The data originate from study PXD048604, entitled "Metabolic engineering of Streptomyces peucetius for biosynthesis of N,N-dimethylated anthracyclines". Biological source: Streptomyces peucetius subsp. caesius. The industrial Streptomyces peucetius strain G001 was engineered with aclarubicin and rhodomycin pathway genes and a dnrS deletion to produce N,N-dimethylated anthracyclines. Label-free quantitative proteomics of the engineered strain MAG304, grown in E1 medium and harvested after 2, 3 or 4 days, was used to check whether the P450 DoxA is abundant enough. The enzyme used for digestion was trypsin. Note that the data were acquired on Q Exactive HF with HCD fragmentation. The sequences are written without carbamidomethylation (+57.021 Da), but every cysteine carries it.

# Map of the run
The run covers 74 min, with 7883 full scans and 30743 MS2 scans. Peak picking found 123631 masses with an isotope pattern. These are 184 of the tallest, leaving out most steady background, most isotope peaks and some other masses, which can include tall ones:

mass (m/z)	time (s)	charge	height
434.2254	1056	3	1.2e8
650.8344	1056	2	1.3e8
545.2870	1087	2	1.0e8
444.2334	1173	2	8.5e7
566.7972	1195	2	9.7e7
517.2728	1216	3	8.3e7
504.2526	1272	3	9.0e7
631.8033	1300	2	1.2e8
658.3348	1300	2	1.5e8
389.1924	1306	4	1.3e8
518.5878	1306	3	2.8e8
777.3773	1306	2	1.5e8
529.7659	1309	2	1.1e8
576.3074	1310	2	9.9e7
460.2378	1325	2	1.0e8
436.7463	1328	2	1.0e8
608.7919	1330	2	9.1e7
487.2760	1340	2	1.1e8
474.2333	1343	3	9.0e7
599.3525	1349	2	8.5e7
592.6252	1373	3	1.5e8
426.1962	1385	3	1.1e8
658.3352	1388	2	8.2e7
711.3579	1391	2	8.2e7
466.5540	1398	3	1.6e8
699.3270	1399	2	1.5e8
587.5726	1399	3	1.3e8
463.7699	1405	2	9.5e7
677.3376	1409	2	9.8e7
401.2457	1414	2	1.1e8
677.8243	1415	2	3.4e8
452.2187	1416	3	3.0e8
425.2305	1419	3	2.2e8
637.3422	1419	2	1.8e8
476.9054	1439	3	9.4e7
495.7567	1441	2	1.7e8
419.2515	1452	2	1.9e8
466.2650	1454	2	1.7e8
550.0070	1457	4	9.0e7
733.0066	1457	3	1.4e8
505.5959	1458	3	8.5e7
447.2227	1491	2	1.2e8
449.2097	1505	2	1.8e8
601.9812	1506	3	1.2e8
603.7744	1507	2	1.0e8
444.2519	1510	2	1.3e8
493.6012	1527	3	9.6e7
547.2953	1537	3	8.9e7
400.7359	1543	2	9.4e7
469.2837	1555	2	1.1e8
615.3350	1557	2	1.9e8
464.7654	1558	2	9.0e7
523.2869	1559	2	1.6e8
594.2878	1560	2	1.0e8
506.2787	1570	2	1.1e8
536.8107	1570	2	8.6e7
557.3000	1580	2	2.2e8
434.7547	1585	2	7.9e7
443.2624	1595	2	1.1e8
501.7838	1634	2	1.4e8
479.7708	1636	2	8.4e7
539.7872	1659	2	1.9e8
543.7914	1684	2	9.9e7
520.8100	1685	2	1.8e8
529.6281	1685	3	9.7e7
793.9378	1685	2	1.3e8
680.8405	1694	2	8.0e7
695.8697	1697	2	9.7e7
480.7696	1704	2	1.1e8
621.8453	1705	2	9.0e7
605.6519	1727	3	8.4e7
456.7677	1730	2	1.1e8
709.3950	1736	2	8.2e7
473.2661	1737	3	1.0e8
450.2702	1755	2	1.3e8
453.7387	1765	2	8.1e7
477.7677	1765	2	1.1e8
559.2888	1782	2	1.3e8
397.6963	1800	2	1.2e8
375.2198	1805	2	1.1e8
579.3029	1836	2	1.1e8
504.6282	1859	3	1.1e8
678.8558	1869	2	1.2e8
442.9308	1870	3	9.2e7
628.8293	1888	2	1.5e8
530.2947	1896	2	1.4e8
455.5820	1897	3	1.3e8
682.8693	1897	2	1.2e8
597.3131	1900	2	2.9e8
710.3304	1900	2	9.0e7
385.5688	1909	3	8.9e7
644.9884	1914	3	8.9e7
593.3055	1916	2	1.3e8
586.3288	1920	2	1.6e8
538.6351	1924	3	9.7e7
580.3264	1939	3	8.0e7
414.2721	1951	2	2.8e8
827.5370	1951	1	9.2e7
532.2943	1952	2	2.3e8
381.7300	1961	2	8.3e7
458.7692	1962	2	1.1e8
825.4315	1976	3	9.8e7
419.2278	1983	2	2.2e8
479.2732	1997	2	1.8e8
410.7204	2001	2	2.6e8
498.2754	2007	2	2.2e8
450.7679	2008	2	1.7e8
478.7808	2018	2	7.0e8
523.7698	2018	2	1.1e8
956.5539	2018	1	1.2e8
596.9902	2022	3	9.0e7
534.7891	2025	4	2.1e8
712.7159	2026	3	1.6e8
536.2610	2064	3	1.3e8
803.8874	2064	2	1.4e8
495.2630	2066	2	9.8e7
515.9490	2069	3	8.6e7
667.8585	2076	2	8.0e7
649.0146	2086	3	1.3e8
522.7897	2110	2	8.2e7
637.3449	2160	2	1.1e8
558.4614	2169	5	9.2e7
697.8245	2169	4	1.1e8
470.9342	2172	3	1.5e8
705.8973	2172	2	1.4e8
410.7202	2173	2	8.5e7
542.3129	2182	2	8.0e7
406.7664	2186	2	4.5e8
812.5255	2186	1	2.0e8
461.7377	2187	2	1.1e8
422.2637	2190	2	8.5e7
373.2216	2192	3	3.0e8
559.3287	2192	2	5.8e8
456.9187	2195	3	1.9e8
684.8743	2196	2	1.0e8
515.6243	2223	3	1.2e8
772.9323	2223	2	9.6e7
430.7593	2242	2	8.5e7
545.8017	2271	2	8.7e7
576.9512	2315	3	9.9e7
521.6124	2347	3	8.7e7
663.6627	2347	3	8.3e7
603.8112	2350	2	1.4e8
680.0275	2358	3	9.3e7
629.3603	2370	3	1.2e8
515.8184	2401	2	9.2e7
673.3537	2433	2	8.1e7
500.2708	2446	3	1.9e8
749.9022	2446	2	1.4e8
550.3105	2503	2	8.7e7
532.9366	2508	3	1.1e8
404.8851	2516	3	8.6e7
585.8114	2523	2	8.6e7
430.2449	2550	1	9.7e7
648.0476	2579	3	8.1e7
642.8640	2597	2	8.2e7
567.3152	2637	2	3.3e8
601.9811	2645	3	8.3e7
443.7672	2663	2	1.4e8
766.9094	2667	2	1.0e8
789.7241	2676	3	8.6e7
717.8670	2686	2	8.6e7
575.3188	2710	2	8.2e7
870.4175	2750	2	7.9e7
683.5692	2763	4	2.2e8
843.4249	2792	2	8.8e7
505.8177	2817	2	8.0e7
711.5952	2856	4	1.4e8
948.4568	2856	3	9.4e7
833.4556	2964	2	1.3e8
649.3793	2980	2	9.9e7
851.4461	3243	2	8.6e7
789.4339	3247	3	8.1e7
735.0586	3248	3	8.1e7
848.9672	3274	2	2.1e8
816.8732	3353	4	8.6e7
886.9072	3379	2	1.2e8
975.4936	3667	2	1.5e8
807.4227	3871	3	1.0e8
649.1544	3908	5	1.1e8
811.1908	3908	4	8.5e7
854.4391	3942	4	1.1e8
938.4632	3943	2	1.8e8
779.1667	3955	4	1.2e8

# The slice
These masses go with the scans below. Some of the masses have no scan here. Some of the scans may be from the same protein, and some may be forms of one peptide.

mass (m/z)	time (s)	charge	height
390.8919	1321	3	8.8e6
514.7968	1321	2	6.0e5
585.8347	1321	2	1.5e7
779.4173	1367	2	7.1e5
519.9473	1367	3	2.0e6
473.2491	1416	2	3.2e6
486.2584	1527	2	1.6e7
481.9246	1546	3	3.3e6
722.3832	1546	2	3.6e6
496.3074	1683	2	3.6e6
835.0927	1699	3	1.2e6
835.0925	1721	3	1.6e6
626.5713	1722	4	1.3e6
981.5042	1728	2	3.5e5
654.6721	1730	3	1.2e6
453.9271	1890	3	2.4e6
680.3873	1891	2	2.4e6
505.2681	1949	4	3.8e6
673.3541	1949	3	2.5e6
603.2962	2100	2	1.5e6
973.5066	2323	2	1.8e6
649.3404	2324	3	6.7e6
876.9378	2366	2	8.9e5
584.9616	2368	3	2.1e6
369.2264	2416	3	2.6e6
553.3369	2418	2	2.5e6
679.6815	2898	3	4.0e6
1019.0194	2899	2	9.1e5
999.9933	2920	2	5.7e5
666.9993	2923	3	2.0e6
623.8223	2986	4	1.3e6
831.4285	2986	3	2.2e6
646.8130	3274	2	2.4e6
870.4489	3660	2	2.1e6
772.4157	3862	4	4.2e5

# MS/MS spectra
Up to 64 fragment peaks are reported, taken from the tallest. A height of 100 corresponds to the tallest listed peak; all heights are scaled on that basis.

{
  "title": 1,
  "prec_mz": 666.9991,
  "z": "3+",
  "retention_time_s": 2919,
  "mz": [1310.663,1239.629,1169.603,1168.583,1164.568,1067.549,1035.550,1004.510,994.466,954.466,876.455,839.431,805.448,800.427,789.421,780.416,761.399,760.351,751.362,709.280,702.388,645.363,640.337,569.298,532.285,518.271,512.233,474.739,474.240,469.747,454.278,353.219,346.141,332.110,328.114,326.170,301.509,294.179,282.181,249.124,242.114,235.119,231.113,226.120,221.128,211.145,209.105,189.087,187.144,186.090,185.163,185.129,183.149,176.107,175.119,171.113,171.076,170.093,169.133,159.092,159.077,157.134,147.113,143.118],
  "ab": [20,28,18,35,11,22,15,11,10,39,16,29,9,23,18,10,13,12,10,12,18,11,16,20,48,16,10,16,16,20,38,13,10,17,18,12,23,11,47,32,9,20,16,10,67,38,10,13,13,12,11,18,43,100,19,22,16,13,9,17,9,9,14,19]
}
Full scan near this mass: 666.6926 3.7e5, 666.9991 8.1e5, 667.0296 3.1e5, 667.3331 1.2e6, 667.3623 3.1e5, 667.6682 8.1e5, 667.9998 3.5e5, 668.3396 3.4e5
Interpretation: FTDDPLAATLDAQADHAVK
Estimated probability: 99%
Fragment ions: 147.113 is y1, 221.128 is a2, 231.113 is b2-18, 249.124 is b2, 282.181 is int PLA, 326.170 is int DPL, 328.114 is int DDP, 332.110 is int TDD, 346.141 is b3-18, 353.219 is int PLAA, 454.278 is y4, 569.298 is y5, 640.337 is y6, 751.362 is y7-17, 760.351 is b7, 839.431 is y8, 954.466 is y9, 1067.549 is y10, 1168.583 is y11, 1239.629 is y12, 1310.663 is y13

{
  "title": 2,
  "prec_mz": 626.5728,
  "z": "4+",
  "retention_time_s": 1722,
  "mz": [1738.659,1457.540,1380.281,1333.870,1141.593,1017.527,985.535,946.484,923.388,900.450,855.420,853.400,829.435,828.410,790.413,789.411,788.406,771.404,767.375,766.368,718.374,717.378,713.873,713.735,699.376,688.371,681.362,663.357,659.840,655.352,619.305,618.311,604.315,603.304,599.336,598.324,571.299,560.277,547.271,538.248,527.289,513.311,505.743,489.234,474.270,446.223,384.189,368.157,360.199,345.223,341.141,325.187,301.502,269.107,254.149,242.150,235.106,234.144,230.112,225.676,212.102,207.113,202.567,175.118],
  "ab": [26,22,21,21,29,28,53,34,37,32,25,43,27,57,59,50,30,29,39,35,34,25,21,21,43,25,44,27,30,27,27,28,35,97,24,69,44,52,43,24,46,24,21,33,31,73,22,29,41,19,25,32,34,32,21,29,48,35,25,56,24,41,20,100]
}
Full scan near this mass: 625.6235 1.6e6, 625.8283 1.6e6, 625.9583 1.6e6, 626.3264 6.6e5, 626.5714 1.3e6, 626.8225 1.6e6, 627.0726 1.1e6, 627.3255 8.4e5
Interpretation: LRQEATEQGTAIIQEM[Oxidation]KAEGQR
Estimated probability: 99%
From: ATP synthase subunit b (atpF, A0ABY6IEN9)
Fragment ions: 175.118 is y1, 212.102 is int GTA-18, 230.112 is int GTA, 360.199 is y3, 489.234 is y4, 527.289 is b4, 538.248 is y9-17^2+, 560.277 is y5, 571.299 is y10-64^2+, 598.324 is b5, 603.304 is y10^2+, 659.840 is y11^2+, 681.362 is b6-18, 688.371 is y6, 699.376 is b6, 771.404 is y7-64, 828.410 is b7, 829.435 is y15-18^2+, 900.450 is y8-64, 1141.593 is y10-64
Probably mixed in: YAAGVAVATPDSK (2+, m/z 625.33): 234.144 is y2, 235.106 is b2, 446.223 is y4, 547.271 is y5, 618.311 is y6, 717.378 is y7, 788.406 is y8

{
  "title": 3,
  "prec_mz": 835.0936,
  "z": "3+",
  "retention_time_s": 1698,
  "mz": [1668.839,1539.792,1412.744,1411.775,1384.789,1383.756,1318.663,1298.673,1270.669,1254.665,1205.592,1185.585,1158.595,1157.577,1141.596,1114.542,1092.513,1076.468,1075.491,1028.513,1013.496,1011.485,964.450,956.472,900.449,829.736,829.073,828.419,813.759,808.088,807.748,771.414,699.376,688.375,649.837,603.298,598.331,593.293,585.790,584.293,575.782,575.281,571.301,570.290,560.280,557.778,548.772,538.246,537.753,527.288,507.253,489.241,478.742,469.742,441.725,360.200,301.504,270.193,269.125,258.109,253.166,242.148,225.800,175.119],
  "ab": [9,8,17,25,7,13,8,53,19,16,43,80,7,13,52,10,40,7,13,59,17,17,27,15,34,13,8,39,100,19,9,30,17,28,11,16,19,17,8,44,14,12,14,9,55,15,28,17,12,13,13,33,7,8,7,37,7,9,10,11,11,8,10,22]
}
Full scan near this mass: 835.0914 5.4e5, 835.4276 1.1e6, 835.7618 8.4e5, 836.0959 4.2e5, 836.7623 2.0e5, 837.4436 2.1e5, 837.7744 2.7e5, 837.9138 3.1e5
The same neutral mass as scan 2, in a different charge state and at about the same time. Shared peaks include scan 2's b6, b7, y1, y3, y4, y5, y6 and y10^2+.
Interpretation: LRQEATEQGTAIIQEM[Oxidation]KAEGQR
Estimated probability: 99%
From: ATP synthase subunit b (atpF, A0ABY6IEN9)
Fragment ions: 175.119 is y1, 242.148 is int IQ, 253.166 is b2-17, 258.109 is int QE, 270.193 is b2, 360.200 is y3, 469.742 is b8-18^2+, 478.742 is b8^2+, 489.241 is y4, 507.253 is b9^2+, 527.288 is b4, 537.753 is y9-18^2+, 538.246 is y9-17^2+, 548.772 is b10-18^2+, 557.778 is b10^2+, 560.280 is y5, 571.301 is y10-64^2+, 584.293 is b11-18^2+, 593.293 is b11^2+, 598.331 is b5, 603.298 is y10^2+, 649.837 is b12^2+, 688.375 is y6, 699.376 is b6, 771.414 is y7-64, 813.759 is precursor-64^3+, 828.419 is b7, 829.073 is precursor-18^3+, 900.449 is y8-64, 956.472 is b8, 964.450 is y8, 1013.496 is b9, 1028.513 is y9-64, 1075.491 is y9-17, 1092.513 is y9, 1114.542 is b10, 1141.596 is y10-64, 1185.585 is b11, 1205.592 is y10, 1270.669 is a12, 1298.673 is b12, 1318.663 is y11, 1383.756 is a13, 1411.775 is b13, 1539.792 is b14, 1668.839 is b15

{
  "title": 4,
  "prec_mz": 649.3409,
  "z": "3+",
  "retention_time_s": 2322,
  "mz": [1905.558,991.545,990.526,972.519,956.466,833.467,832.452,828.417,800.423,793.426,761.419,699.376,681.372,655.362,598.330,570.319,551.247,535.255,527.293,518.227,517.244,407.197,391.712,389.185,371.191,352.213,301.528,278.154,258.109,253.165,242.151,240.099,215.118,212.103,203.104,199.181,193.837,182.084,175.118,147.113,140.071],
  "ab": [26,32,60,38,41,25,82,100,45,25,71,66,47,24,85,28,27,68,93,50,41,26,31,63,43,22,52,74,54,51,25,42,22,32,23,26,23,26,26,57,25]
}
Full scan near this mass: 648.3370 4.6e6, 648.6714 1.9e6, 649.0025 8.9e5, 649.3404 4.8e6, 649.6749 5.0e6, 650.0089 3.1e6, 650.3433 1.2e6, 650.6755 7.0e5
Relative to scan 3, the neutral mass is about 557.26 Da lighter. Shared peaks include scan 3's b4, b5, b6, b7 and b8. Shifted by that mass: that scan's y8 to 407.197 (y3 here), y9 to 535.255 (y4 here), y11 to 761.419 (y6 here).
Interpretation: LRQEATEQGTAIIQEMK
Estimated probability: 99%
From: ATP synthase subunit b (atpF, A0ABY6IEN9)
Fragment ions: 147.113 is y1, 240.099 is int QE-18, 242.151 is int IQ, 253.165 is b2-17, 258.109 is int QE, 278.154 is y2, 371.191 is int IQE, 389.185 is y3-18, 407.197 is y3, 517.244 is y4-18, 518.227 is y4-17, 527.293 is b4, 535.255 is y4, 598.330 is b5, 681.372 is b6-18, 699.376 is b6, 761.419 is y6, 800.423 is a7, 828.417 is b7, 832.452 is y7, 956.466 is b8, 972.519 is y9-18, 990.526 is y9

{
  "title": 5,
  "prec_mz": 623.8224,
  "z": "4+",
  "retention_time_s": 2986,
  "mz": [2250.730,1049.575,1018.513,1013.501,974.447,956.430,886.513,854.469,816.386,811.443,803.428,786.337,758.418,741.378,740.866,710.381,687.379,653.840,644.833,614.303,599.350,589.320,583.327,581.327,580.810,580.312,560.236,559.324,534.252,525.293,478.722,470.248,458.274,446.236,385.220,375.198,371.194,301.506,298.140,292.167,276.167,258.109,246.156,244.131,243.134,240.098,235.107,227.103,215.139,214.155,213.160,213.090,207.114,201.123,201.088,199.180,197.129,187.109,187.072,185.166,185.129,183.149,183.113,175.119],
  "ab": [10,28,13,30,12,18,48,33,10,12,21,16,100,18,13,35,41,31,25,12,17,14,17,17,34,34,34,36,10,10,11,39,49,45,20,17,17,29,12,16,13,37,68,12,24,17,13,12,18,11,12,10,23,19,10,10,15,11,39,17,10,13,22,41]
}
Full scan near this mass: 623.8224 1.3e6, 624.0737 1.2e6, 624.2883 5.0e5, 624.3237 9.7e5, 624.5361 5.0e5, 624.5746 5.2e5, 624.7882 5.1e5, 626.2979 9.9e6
Interpretation: ADAAKTEAESVLEQYKAQLAEAR
Estimated probability: 99%
From: ATP synthase subunit b (atpF, A0ABY6IEN9)
Fragment ions: 175.119 is y1, 185.129 is int LA, 185.166 is int VL-28, 187.072 is b2, 187.109 is int SV, 201.088 is int EA, 213.160 is int VL, 215.139 is int LE-28, 240.098 is b3-18, 243.134 is int LE, 246.156 is y2, 258.109 is b3, 292.167 is int YK, 371.194 is y7-17^2+, 375.198 is y3, 446.236 is y4, 478.722 is b10-18^2+, 525.293 is y9^2+, 559.324 is y5, 580.312 is y10-18^2+, 580.810 is y10-17^2+, 589.320 is y10^2+, 644.833 is y11-18^2+, 653.840 is y11^2+, 687.379 is y6, 710.381 is y12^2+, 758.418 is y7, 803.428 is y14^2+, 886.513 is y8, 956.430 is b10-18, 974.447 is b10, 1018.513 is y18^2+, 1049.575 is y9

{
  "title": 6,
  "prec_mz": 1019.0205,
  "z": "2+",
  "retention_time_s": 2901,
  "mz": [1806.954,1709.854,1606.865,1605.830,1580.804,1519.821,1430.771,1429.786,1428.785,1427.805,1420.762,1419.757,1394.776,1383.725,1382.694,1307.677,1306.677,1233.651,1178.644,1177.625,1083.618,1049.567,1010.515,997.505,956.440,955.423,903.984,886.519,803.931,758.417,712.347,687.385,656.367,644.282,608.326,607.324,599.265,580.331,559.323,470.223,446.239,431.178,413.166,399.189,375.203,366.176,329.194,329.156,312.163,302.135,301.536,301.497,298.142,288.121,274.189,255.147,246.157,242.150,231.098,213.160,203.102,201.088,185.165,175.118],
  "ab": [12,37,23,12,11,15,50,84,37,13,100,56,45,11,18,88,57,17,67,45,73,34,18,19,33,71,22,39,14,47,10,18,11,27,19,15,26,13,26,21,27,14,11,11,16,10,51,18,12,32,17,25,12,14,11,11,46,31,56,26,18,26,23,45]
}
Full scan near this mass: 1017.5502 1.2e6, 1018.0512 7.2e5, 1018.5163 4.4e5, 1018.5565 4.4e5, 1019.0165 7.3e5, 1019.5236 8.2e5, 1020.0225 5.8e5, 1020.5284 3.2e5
Interpretation: TEAESVLEQYKAQLAEAR picked at isotope +1
Estimated probability: 98%
From: ATP synthase subunit b (atpF, A0ABY6IEN9)
Fragment ions: 175.118 is y1, 203.102 is a2, 231.098 is b2, 246.157 is y2, 288.121 is int AES, 302.135 is b3, 375.203 is y3, 413.166 is b4-18, 431.178 is b4, 446.239 is y4, 559.323 is y5, 599.265 is b6-18, 687.385 is y6, 712.347 is b7-18, 758.417 is y7, 886.519 is y8, 1049.567 is y9, 1177.625 is y10, 1306.677 is y11, 1307.677 is y11 13C, 1419.757 is y12, 1420.762 is y12 13C, 1605.830 is y14

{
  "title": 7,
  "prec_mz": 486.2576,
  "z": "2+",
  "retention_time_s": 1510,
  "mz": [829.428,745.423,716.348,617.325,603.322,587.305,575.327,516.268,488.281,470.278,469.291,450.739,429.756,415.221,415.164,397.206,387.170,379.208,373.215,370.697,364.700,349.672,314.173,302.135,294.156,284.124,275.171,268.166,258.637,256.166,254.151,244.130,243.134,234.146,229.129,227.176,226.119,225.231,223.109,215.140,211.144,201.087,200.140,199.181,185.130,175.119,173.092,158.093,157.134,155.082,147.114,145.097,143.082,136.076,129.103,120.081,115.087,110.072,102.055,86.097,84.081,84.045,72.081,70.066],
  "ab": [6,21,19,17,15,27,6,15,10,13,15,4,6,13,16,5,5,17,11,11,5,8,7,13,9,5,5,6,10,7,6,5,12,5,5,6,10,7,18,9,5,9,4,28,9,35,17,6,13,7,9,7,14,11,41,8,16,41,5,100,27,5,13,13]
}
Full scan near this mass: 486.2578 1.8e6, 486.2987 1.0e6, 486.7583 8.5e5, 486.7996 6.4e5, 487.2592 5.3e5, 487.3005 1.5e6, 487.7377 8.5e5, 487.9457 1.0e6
Interpretation: AALEAHGFR
Estimated probability: 99%
Fragment ions: 84.045 is immonium E-18, 86.097 is immonium L/I, 102.055 is immonium E, 110.072 is immonium H, 115.087 is a2, 120.081 is immonium F, 143.082 is b2, 157.134 is int AL-28, 158.093 is y1-17, 173.092 is int EA-28, 175.119 is y1, 185.130 is int AL, 201.087 is int EA, 215.140 is int LE-28, 243.134 is int LE, 256.166 is b3, 258.637 is y4^2+, 294.156 is y5^2+, 314.173 is int ALE, 349.672 is y6-18^2+, 379.208 is y3, 415.221 is y7^2+, 450.739 is y8^2+, 516.268 is y4, 587.305 is y5, 716.348 is y6, 829.428 is y7

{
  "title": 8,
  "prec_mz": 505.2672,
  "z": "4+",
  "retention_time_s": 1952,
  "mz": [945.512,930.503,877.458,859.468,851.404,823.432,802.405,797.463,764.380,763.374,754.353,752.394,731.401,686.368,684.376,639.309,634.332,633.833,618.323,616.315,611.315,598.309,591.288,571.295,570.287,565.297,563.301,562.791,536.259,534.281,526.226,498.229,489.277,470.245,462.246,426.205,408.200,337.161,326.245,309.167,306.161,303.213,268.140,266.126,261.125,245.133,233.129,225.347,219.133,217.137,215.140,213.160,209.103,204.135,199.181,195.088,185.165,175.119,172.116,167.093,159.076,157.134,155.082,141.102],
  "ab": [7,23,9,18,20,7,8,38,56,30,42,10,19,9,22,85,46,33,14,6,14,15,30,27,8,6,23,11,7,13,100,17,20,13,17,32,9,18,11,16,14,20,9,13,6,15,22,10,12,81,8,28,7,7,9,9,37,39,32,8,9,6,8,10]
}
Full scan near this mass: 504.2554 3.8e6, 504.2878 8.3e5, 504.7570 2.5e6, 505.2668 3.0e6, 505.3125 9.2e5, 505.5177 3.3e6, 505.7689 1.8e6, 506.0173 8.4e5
Interpretation: [Gln->pyro-Glu]-QREEIIAAGHAQIEADRK
Estimated probability: 85%
Runners-up: [Gln->pyro-Glu]-QREEIIAAGHAQLEADRK (15%)
Leucine and isoleucine cannot be told apart here.
From: ATP synthase subunit b (atpF, A0ABY6IEN9)
Fragment ions, taking the likeliest candidate: 266.126 is int AGH, 268.140 is b2, 303.213 is y2, 337.161 is int HAQ, 489.277 is y4, 498.229 is a4, 526.226 is b4, 534.281 is y9^2+, 536.259 is b10-17^2+, 562.791 is y10^2+, 571.295 is b11-18^2+, 598.309 is y11^2+, 611.315 is a5, 618.323 is y5, 633.833 is y12^2+, 634.332 is y12^2+ 13C, 639.309 is b5, 731.401 is y6, 752.394 is b6, 823.432 is b7, 859.468 is y7, 877.458 is b8-17, 930.503 is y8, 945.512 is y17-17^2+

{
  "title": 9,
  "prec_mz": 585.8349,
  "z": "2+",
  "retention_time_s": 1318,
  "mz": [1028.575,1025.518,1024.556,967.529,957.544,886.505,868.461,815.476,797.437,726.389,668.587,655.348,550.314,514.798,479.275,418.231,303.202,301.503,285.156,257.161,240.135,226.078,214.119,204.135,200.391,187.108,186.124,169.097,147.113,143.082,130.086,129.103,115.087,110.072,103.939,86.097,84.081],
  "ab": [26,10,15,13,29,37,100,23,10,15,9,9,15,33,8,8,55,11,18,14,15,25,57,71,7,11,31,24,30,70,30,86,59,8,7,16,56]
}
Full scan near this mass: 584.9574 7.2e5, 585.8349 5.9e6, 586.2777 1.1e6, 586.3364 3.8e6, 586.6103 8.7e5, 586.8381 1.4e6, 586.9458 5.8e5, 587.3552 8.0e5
Interpretation: AAAAALRQDVGK
Estimated probability: 99%
From: ATP synthase subunit b (atpF, A0ABY6IEN9)
Fragment ions: 84.081 is immonium K-17, 86.097 is immonium L/I, 115.087 is a2, 129.103 is y1-18, 130.086 is y1-17, 143.082 is b2, 147.113 is y1, 186.124 is a3, 187.108 is y2-17, 204.135 is y2, 214.119 is b3, 257.161 is a4, 285.156 is b4, 303.202 is y3, 418.231 is y4, 479.275 is y9^2+, 514.798 is y10^2+, 550.314 is y11^2+, 815.476 is y7, 868.461 is b9, 886.505 is y8, 957.544 is y9, 967.529 is b10, 1024.556 is b11, 1028.575 is y10

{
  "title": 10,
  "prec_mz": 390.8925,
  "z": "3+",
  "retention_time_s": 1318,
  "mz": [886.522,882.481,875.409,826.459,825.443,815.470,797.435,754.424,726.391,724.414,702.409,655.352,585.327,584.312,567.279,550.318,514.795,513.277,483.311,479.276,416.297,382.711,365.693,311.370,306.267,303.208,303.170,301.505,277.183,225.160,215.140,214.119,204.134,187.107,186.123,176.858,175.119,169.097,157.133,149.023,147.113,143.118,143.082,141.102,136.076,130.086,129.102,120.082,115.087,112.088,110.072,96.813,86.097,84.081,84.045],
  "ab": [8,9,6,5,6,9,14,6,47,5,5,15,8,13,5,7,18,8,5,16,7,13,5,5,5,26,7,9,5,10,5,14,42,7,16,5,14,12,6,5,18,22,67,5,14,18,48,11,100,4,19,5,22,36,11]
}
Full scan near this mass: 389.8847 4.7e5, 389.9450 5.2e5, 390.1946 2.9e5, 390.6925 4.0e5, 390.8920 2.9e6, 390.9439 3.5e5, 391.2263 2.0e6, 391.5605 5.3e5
Same neutral mass as scan 9, in a different charge state and at about the same time. Shared peaks include that scan's y1, y2, y3, y7, y8, y9^2+, y10^2+ and y11^2+.
Interpretation: AAAAALRQDVGK
Estimated probability: 99%
From: ATP synthase subunit b (atpF, A0ABY6IEN9)
Fragment ions: 84.045 is immonium Q-17, 84.081 is immonium K-17, 86.097 is immonium L/I, 112.088 is immonium R-17, 115.087 is a2, 129.102 is y1-18, 130.086 is y1-17, 143.082 is b2, 147.113 is y1, 186.123 is a3, 187.107 is y2-17, 204.134 is y2, 214.119 is b3, 303.208 is y3, 479.276 is y9^2+, 513.277 is int LRQD, 514.795 is y10^2+, 550.318 is y11^2+, 815.470 is y7, 886.522 is y8

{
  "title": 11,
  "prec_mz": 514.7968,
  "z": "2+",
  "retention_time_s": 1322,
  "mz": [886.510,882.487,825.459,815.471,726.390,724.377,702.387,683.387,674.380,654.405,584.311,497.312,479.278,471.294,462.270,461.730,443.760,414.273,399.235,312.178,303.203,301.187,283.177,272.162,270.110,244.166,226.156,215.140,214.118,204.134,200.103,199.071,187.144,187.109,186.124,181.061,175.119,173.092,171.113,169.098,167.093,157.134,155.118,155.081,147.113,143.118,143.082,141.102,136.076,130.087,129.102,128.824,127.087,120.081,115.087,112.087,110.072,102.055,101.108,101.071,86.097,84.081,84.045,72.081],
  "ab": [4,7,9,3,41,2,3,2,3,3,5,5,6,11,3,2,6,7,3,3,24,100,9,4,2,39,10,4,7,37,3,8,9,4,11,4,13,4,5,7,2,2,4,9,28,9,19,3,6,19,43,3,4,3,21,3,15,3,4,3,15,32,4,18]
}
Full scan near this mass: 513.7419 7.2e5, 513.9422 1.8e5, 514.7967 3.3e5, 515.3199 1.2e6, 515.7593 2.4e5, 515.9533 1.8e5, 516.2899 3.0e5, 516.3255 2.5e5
Compared with scan 9, this peptide measures about 142.08 Da lighter. The two peak together, so the shorter may have broken off the longer in the ion source. Recurring here: scan 9's b2, b3, y1, y2, y3, y7, y8 and y9^2+. Shifted by that mass, divided by the ion's charge: scan 9's b9 to 726.390 (b7 here), b10 to 825.459 (b8 here), b11 to 882.487 (b9 here), y10^2+ to 443.760 (y8^2+ here).
Interpretation: AAALRQDVGK
Estimated probability: 99%
From: ATP synthase subunit b (atpF, A0ABY6IEN9)
Fragment ions: 72.081 is immonium V, 84.045 is immonium Q-17, 84.081 is immonium K-17, 86.097 is immonium L/I, 101.071 is immonium Q, 101.108 is immonium K, 112.087 is immonium R-17, 115.087 is a2, 129.102 is y1-18, 130.087 is y1-17, 143.082 is b2, 147.113 is y1, 186.124 is a3, 187.109 is y2-17, 204.134 is y2, 214.118 is b3, 303.203 is y3, 399.235 is y7-18^2+, 443.760 is y8^2+, 479.278 is y9^2+, 702.387 is y6, 726.390 is b7, 815.471 is y7, 825.459 is b8, 882.487 is b9, 886.510 is y8

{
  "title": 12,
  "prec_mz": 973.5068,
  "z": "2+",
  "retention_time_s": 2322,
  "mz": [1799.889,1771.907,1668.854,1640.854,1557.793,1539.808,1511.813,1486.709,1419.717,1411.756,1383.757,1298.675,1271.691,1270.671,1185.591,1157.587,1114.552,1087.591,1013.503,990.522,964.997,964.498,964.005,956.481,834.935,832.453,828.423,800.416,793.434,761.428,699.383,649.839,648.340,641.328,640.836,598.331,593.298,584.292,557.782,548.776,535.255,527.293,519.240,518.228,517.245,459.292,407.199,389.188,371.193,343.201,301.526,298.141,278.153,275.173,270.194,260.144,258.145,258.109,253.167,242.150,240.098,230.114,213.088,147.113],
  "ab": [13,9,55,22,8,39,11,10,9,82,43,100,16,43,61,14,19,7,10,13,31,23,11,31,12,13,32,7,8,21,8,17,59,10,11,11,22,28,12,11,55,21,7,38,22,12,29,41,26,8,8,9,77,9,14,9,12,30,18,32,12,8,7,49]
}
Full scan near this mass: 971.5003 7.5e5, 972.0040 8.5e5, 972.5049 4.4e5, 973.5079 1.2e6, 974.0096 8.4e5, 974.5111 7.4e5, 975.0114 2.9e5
The same neutral mass as scan 4, at another charge and at about the same time. Recurring here: that scan's b8, y1, y2, y3, y4, y6, y7 and y9.
Interpretation: LRQEATEQGTAIIQEMK
Estimated probability: 99%
From: ATP synthase subunit b (atpF, A0ABY6IEN9)
Fragment ions: 147.113 is y1, 230.114 is int GTA, 240.098 is int QE-18, 242.150 is int IQ, 253.167 is b2-17, 258.109 is int QE, 260.144 is y2-18, 270.194 is b2, 278.153 is y2, 343.201 is int GTAI, 371.193 is int IQE, 389.188 is y3-18, 407.199 is y3, 517.245 is y4-18, 518.228 is y4-17, 527.293 is b4, 535.255 is y4, 548.776 is b10-18^2+, 557.782 is b10^2+, 584.292 is b11-18^2+, 593.298 is b11^2+, 598.331 is b5, 640.836 is b12-18^2+, 641.328 is b12-17^2+, 648.340 is y5, 649.839 is b12^2+, 699.383 is b6, 761.428 is y6, 828.423 is b7, 832.453 is y7, 834.935 is b15^2+, 956.481 is b8, 964.498 is precursor-18^2+, 964.997 is precursor-17^2+, 990.522 is y9, 1013.503 is b9, 1114.552 is b10, 1157.587 is a11, 1185.591 is b11, 1270.671 is a12, 1298.675 is b12, 1383.757 is a13, 1411.756 is b13, 1419.717 is y13, 1511.813 is a14, 1539.808 is b14, 1640.854 is a15, 1668.854 is b15, 1771.907 is a16, 1799.889 is b16

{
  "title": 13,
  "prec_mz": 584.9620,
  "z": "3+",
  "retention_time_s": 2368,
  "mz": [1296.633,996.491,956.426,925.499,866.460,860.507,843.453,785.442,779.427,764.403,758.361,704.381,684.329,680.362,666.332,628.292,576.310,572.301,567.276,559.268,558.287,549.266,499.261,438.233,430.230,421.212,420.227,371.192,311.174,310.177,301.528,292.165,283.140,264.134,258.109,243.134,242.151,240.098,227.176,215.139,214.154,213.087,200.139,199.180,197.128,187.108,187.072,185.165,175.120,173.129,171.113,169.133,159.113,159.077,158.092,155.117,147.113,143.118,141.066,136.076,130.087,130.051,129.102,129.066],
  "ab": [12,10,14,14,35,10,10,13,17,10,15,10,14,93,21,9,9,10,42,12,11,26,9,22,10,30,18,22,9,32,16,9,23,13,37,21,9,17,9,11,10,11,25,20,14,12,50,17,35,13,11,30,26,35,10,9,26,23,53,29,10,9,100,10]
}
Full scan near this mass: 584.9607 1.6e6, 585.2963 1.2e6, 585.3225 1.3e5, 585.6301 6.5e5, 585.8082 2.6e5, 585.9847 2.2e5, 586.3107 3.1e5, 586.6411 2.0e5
Relative to scan 5, the neutral mass is about 739.40 Da lighter. Shared peaks include that scan's b2 and b3. Moved by the same mass: that scan's y8 to 147.113 (y1 here), y9 to 310.177 (y2 here).
Interpretation: ADAAKTEAESVLEQYK
Estimated probability: 99%
From: ATP synthase subunit b (atpF, A0ABY6IEN9)
Fragment ions: 129.102 is y1-18, 130.087 is y1-17, 136.076 is immonium Y, 147.113 is y1, 159.077 is a2, 159.113 is int SV-28, 187.072 is b2, 187.108 is int SV, 200.139 is int AK, 215.139 is int LE-28, 240.098 is b3-18, 243.134 is int LE, 258.109 is b3, 292.165 is y2-18, 310.177 is y2, 371.192 is int LEQ, 420.227 is y3-18, 421.212 is y3-17, 430.230 is int AKTE, 438.233 is y3, 499.261 is y13^3+, 549.266 is y4-18, 558.287 is b6, 567.276 is y4, 680.362 is y5, 758.361 is b8, 779.427 is y6, 866.460 is y7, 956.426 is b10-18, 1296.633 is y11

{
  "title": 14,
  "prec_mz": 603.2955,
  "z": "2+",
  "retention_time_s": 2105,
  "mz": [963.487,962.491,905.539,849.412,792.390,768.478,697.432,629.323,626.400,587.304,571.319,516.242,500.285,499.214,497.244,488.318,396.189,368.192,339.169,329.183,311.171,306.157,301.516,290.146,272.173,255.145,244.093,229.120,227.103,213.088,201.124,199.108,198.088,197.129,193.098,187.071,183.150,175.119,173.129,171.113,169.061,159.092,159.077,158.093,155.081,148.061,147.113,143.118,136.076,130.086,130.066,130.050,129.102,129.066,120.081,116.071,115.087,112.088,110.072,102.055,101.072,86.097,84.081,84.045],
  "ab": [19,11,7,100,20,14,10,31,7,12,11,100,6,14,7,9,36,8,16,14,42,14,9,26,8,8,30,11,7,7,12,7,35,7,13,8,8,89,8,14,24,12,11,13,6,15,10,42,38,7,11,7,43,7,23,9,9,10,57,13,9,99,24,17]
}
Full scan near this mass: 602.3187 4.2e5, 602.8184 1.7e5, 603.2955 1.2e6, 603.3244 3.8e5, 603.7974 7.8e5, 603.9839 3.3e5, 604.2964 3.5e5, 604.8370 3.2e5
Interpretation: EGGIGYIPEDR
Estimated probability: 99%
From: ABC transporter ATP-binding protein (OGH68_22820, A0ABY6IAH8)
Fragment ions: 84.045 is immonium E-18, 86.097 is immonium L/I, 102.055 is a1, 112.088 is immonium R-17, 136.076 is immonium Y, 143.118 is int GI-28, 158.093 is y1-17, 159.077 is a2, 169.061 is b2-18, 171.113 is int GI, 175.119 is y1, 187.071 is b2, 199.108 is int PE-28, 227.103 is int PE, 244.093 is b3, 290.146 is y2, 339.169 is b4-18, 396.189 is b5-18, 499.214 is y4-17, 516.242 is y4, 629.323 is y5, 792.390 is y6, 849.412 is y7, 962.491 is y8

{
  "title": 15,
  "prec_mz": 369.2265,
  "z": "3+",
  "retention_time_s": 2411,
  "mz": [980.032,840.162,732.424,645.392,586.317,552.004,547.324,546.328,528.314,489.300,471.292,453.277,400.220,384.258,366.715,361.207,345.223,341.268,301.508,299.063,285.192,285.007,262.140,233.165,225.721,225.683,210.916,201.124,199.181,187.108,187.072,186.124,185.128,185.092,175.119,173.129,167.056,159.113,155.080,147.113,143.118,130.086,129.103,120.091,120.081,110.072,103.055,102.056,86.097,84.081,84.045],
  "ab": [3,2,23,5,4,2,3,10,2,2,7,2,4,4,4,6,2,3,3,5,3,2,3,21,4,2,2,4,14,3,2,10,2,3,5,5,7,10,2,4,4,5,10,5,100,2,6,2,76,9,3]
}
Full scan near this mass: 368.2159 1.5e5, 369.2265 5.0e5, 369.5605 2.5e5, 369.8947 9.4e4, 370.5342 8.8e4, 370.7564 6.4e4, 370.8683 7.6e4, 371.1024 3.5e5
Interpretation: FLISVGKVDK
Estimated probability: 99%
Fragment ions: 84.081 is immonium K-17, 86.097 is immonium L/I, 120.081 is immonium F, 129.103 is y1-18, 130.086 is y1-17, 147.113 is y1, 159.113 is int SV-28, 173.129 is int IS-28, 186.124 is int GK, 187.108 is int SV, 201.124 is int IS, 233.165 is a2, 262.140 is y2, 285.192 is int VGK, 361.207 is y3, 366.715 is y7^2+, 384.258 is int VGKV, 400.220 is int GKVD, 471.292 is y4-18, 489.300 is y4, 528.314 is y5-18, 546.328 is y5, 645.392 is y6, 732.424 is y7

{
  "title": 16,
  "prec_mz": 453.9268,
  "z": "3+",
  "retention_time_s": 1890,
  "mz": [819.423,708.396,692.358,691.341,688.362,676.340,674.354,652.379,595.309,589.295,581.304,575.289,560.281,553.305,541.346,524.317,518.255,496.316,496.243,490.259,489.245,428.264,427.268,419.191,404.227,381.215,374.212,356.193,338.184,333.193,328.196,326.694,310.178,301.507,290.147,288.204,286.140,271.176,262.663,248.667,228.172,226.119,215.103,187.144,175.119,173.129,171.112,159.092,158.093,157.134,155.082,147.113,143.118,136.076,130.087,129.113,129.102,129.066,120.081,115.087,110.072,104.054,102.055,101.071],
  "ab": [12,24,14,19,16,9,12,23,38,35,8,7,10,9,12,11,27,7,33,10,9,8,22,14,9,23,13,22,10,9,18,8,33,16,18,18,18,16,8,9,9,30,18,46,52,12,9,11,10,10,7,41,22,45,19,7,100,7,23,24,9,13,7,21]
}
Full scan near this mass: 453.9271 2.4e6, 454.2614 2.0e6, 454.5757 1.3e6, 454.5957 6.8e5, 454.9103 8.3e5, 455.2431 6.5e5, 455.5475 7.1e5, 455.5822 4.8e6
Interpretation: VKAGAPQIVDAYK
Estimated probability: 99%
Fragment ions: 101.071 is immonium Q, 129.102 is y1-18, 130.087 is y1-17, 136.076 is immonium Y, 147.113 is y1, 226.119 is int GAP, 228.172 is b2, 262.663 is b6^2+, 286.140 is int VDA, 310.178 is y2, 326.694 is b7^2+, 328.196 is int KAGA, 381.215 is y3, 427.268 is b5, 496.243 is y4, 524.317 is b6, 595.309 is y5, 652.379 is b7, 708.396 is y6, 819.423 is y7-17

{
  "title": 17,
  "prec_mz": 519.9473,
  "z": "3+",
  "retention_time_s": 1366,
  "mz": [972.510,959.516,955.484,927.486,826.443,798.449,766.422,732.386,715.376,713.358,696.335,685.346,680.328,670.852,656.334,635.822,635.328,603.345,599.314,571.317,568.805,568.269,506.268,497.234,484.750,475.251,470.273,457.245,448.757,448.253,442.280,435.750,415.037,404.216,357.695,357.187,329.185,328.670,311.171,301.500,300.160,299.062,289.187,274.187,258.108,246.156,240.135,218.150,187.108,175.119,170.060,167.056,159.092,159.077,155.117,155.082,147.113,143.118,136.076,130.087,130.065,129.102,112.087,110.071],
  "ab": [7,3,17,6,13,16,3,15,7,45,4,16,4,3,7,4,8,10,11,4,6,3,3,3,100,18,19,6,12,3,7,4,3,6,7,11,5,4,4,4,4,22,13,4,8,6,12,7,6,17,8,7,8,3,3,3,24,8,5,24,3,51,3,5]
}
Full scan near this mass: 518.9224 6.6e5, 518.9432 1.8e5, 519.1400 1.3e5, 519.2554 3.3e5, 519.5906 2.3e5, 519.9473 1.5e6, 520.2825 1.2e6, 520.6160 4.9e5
Interpretation: REAIEGGIEKADAAK
Estimated probability: 99%
From: ATP synthase subunit b (atpF, A0ABY6IEN9)
Fragment ions: 112.087 is immonium R-17, 129.102 is y1-18, 130.087 is y1-17, 147.113 is y1, 218.150 is y2, 258.108 is int ADA, 289.187 is y3, 300.160 is b5^2+, 328.670 is b6^2+, 357.187 is b3, 357.695 is y7-18^2+, 404.216 is y4, 442.280 is a4, 457.245 is y5-18, 470.273 is b4, 475.251 is y5, 568.805 is b11-18^2+, 571.317 is a5, 599.314 is b5, 603.345 is y6, 635.328 is b12^2+, 656.334 is b6, 696.335 is b7-17, 713.358 is b7, 732.386 is y7, 798.449 is a8, 826.443 is b8, 927.486 is a9, 955.484 is b9, 959.516 is y10

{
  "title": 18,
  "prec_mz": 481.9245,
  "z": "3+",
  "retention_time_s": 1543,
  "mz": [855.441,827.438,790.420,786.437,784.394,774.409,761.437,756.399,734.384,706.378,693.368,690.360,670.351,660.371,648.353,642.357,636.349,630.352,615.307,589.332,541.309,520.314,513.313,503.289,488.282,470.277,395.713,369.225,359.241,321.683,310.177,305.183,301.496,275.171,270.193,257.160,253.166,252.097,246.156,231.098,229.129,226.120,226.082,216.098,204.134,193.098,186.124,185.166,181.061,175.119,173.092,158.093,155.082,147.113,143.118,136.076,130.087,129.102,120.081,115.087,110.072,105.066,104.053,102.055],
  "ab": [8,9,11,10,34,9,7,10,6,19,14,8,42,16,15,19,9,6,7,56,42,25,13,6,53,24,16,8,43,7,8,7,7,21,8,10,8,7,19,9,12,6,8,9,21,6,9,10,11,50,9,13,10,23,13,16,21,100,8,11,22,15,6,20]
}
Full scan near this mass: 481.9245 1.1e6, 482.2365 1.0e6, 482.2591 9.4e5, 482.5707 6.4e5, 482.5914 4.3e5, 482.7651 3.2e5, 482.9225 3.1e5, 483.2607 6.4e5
Interpretation: LREAAENATELAR
Estimated probability: 99%
Fragment ions: 102.055 is immonium E, 155.082 is int AT-18, 158.093 is y1-17, 173.092 is int AT, 175.119 is y1, 229.129 is y2-17, 231.098 is int TE, 246.156 is y2, 253.166 is b2-17, 270.193 is b2, 321.683 is y6-18^2+, 359.241 is y3, 470.277 is b4, 488.282 is y4, 513.313 is a5, 541.309 is b5, 589.332 is y5, 642.357 is y6-18, 660.371 is y6, 670.351 is b6, 756.399 is y7-18, 774.409 is y7, 784.394 is b7

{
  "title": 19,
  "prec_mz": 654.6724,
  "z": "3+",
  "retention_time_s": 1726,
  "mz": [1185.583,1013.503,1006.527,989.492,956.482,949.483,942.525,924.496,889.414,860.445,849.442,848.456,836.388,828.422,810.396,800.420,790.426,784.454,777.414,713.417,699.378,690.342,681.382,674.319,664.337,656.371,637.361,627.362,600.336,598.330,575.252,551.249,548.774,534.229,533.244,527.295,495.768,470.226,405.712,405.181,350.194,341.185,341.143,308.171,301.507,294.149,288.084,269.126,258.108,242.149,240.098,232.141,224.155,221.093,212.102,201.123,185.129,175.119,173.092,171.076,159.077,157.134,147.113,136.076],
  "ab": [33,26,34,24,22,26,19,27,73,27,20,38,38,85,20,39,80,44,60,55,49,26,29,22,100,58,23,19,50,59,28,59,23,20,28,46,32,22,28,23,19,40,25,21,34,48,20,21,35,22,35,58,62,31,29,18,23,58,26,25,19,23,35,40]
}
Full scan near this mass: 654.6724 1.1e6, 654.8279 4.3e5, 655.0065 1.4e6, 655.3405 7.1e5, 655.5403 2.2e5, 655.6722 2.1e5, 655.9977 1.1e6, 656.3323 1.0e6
Compared with scan 4, the neutral mass is about 15.99 Da heavier. The peaks in common include that scan's b4, b5, b6, b7, b8 and y1. Shifted by that mass: scan 4's y2 to 294.149, y4 to 551.249, y6 to 777.414, y7 to 848.456, y9 to 1006.527.
Interpretation: LRQEATEQGTAIIQEM[Oxidation]K
Estimated probability: 99%
From: ATP synthase subunit b (atpF, A0ABY6IEN9)
Fragment ions: 147.113 is y1, 157.134 is int AI-28, 159.077 is int GT, 173.092 is int AT, 185.129 is int AI, 212.102 is y3^2+, 240.098 is int QE-18, 242.149 is int IQ, 258.108 is int QE, 294.149 is y2, 341.185 is b6-18^2+, 350.194 is b6^2+, 405.181 is y3-18, 405.712 is b7-18^2+, 470.226 is b8-17^2+, 527.295 is b4, 533.244 is y4-18, 534.229 is y4-17, 548.774 is b10-18^2+, 551.249 is y4, 598.330 is b5, 600.336 is y5-64, 664.337 is y5, 674.319 is y12-17^2+, 699.378 is b6, 713.417 is y6-64, 777.414 is y6, 784.454 is y7-64, 828.422 is b7, 848.456 is y7, 942.525 is y9-64, 956.482 is b8, 989.492 is y9-17, 1006.527 is y9, 1013.503 is b9, 1185.583 is b11

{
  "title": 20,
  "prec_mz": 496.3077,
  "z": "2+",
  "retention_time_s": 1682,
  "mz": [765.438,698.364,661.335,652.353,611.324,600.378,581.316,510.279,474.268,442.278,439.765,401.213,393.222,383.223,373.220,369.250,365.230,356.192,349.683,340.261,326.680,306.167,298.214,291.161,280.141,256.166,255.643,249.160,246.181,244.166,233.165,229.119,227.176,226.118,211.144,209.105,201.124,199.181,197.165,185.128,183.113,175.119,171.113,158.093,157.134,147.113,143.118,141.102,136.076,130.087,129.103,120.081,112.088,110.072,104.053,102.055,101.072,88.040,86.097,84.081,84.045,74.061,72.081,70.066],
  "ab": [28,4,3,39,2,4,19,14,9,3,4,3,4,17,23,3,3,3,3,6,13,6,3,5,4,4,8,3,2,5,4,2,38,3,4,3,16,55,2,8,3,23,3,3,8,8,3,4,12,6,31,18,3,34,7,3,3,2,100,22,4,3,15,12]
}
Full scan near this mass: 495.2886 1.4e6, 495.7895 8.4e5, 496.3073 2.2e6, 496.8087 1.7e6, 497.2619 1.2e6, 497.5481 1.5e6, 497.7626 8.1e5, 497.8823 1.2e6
Interpretation: LLIAAHPTR
Estimated probability: 99%
From: ABC transporter ATP-binding protein (OGH68_22820, A0ABY6IAH8)
Fragment ions: 70.066 is immonium P, 74.061 is immonium T, 86.097 is immonium L/I, 110.072 is immonium H, 112.088 is immonium R-17, 157.134 is int IA-28, 158.093 is y1-17, 175.119 is y1, 185.128 is int IA, 199.181 is a2, 209.105 is int AH, 227.176 is b2, 255.643 is y4^2+, 256.166 is int IAA, 280.141 is int AAH, 291.161 is y5^2+, 298.214 is int LIA, 326.680 is y6^2+, 340.261 is b3, 356.192 is y3-17, 369.250 is int LIAA, 373.220 is y3, 383.223 is y7^2+, 393.222 is int IAAH, 439.765 is y8^2+, 510.279 is y4, 581.316 is y5, 652.353 is y6, 765.438 is y7

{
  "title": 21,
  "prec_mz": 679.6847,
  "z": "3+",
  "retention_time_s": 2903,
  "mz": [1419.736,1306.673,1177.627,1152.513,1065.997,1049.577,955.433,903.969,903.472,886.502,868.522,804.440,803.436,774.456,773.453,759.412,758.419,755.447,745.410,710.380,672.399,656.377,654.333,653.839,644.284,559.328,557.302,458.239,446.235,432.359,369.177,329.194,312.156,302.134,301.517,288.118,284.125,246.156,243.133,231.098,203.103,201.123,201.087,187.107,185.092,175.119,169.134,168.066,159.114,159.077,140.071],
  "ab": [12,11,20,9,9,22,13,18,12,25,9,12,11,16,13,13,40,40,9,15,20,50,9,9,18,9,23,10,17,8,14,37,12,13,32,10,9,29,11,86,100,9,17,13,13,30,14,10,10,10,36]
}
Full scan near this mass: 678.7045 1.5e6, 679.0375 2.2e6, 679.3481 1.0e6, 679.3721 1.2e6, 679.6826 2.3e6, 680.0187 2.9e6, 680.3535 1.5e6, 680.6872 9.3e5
Interpretation: TEAESVLEQYKAQLAEAR picked at isotope +1
Estimated probability: 99%
From: ATP synthase subunit b (atpF, A0ABY6IEN9)
Fragment ions: 159.114 is int SV-28, 175.119 is y1, 187.107 is int SV, 201.087 is int EA, 203.103 is a2, 231.098 is b2, 243.133 is int LE, 246.156 is y2, 284.125 is b3-18, 288.118 is int AES, 302.134 is b3, 446.235 is y4, 559.328 is y5, 653.839 is y11^2+, 710.380 is y12^2+, 758.419 is y7, 803.436 is y14^2+, 886.502 is y8, 903.472 is y16^2+, 903.969 is y16^2+ 13C, 1049.577 is y9, 1177.627 is y10, 1306.673 is y11, 1419.736 is y12

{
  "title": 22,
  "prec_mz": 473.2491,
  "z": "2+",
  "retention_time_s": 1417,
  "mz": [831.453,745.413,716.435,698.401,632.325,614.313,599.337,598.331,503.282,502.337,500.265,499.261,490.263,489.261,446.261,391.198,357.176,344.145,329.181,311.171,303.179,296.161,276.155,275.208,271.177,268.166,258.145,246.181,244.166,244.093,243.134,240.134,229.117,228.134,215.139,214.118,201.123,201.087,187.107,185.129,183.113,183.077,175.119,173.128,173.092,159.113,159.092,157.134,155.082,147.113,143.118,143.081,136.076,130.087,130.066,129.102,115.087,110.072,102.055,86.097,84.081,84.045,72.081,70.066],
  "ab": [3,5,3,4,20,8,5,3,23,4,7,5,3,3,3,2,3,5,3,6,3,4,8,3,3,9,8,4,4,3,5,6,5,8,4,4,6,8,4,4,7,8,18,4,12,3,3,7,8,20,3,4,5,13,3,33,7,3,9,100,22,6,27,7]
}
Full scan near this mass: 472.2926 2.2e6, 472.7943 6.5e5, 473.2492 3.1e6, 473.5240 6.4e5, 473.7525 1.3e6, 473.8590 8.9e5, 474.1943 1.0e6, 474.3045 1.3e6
Interpretation: EAIEGGIEK
Estimated probability: 99%
From: ATP synthase subunit b (atpF, A0ABY6IEN9)
Fragment ions: 84.045 is immonium E-18, 84.081 is immonium K-17, 86.097 is immonium L/I, 102.055 is a1, 129.102 is y1-18, 130.087 is y1-17, 147.113 is y1, 157.134 is int AI-28, 173.092 is a2, 183.077 is b2-18, 185.129 is int AI, 201.087 is b2, 215.139 is int IE-28, 228.134 is int GGI, 243.134 is int IE, 244.093 is int EGG, 258.145 is y2-18, 276.155 is y2, 296.161 is b3-18, 357.176 is int IEGG, 446.261 is y4, 503.282 is y5, 614.313 is y6-18, 632.325 is y6, 745.413 is y7

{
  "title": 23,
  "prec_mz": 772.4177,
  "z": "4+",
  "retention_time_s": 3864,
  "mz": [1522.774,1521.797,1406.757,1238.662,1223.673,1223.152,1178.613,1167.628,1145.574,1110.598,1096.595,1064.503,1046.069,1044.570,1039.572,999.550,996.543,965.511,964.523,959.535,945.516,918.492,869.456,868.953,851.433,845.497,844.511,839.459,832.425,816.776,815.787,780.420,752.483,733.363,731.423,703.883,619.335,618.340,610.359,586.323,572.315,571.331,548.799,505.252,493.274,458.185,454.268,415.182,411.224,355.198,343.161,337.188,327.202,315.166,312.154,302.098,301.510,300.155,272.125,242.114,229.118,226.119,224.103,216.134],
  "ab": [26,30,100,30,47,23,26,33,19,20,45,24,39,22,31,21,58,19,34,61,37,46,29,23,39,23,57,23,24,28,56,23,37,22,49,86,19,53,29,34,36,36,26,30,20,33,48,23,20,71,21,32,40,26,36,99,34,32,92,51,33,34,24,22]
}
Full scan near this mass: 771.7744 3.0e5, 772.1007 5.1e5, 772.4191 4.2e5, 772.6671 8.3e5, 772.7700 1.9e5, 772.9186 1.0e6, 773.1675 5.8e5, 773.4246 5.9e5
Interpretation: GVDADIAPGSLVGVVSKDPAAAHDLLLCLGR
Estimated probability: 99%
Fragment ions: 216.134 is int SK, 224.103 is int PGS-18, 226.119 is int APG, 229.118 is int DI, 242.114 is int PGS, 272.125 is b3, 300.155 is int ADI, 302.098 is int DAD, 315.166 is a4, 343.161 is b4, 355.198 is int PGSL, 415.182 is int DADI, 454.268 is int PGSLV, 458.185 is b5, 505.252 is y4, 548.799 is y9^2+, 618.340 is y5, 703.883 is y13^2+, 731.423 is y6, 815.787 is y24^3+, 832.425 is b18-17^2+, 839.459 is y25^3+, 844.511 is y7, 868.953 is y16^2+, 869.456 is y16^2+ 13C, 918.492 is y17^2+, 959.535 is y8, 996.543 is y19^2+, 1046.069 is y20^2+, 1096.595 is y9, 1167.628 is y10, 1178.613 is b25^2+, 1223.152 is y24^2+, 1238.662 is y11, 1406.757 is y13, 1521.797 is y14

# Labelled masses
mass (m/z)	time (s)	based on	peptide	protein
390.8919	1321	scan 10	AAAAALRQDVGK	atpF
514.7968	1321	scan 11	AAALRQDVGK	atpF
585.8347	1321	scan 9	AAAAALRQDVGK	atpF
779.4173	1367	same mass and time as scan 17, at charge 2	REAIEGGIEKADAAK	atpF
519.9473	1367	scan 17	REAIEGGIEKADAAK	atpF
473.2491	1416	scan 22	EAIEGGIEK	atpF
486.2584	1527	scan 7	AALEAHGFR	-
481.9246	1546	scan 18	LREAAENATELAR	-
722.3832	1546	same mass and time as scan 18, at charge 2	LREAAENATELAR	-
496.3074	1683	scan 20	LLIAAHPTR	ABC transporter ATP-binding protein (A0ABY6IAH8)
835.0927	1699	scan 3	LRQEATEQGTAIIQEM[Oxidation]KAEGQR	atpF
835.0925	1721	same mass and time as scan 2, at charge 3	LRQEATEQGTAIIQEM[Oxidation]KAEGQR	atpF
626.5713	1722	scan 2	LRQEATEQGTAIIQEM[Oxidation]KAEGQR	atpF
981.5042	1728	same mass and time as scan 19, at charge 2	LRQEATEQGTAIIQEM[Oxidation]K	atpF
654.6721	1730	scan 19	LRQEATEQGTAIIQEM[Oxidation]K	atpF
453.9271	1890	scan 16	VKAGAPQIVDAYK	-
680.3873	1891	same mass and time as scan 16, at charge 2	VKAGAPQIVDAYK	-
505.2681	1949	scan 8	[Gln->pyro-Glu]-QREEIIAAGHAQIEADRK	atpF
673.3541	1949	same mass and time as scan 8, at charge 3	[Gln->pyro-Glu]-QREEIIAAGHAQIEADRK	atpF
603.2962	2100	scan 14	EGGIGYIPEDR	ABC transporter ATP-binding protein (A0ABY6IAH8)
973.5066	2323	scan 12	LRQEATEQGTAIIQEMK	atpF
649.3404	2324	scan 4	LRQEATEQGTAIIQEMK	atpF
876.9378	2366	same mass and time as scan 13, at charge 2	ADAAKTEAESVLEQYK	atpF
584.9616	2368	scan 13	ADAAKTEAESVLEQYK	atpF
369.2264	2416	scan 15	FLISVGKVDK	-
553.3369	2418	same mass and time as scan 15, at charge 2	FLISVGKVDK	-
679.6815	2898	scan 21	TEAESVLEQYKAQLAEAR picked at isotope +1	atpF
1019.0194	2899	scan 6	TEAESVLEQYKAQLAEAR picked at isotope +1	atpF
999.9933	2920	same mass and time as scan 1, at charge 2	FTDDPLAATLDAQADHAVK	-
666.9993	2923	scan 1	FTDDPLAATLDAQADHAVK	-
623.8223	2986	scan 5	ADAAKTEAESVLEQYKAQLAEAR	atpF
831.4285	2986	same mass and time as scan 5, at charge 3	ADAAKTEAESVLEQYKAQLAEAR	atpF
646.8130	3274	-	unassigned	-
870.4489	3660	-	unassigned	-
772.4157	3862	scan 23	GVDADIAPGSLVGVVSKDPAAAHDLLLCLGR	-

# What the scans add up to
- Scans 2, 3, 4, 5, 6, 8, 9, 10, 11, 12, 13, 17, 19, 21 and 22: 10 peptides of ATP synthase subunit b (atpF, A0ABY6IEN9). These scans cover residues 53-85 and 91-142 of its 184 residues.
- Scans 14 and 20: 2 peptides of ABC transporter ATP-binding protein (OGH68_22820, A0ABY6IAH8). These scans cover residues 362-372 and 453-461 of its 545 residues.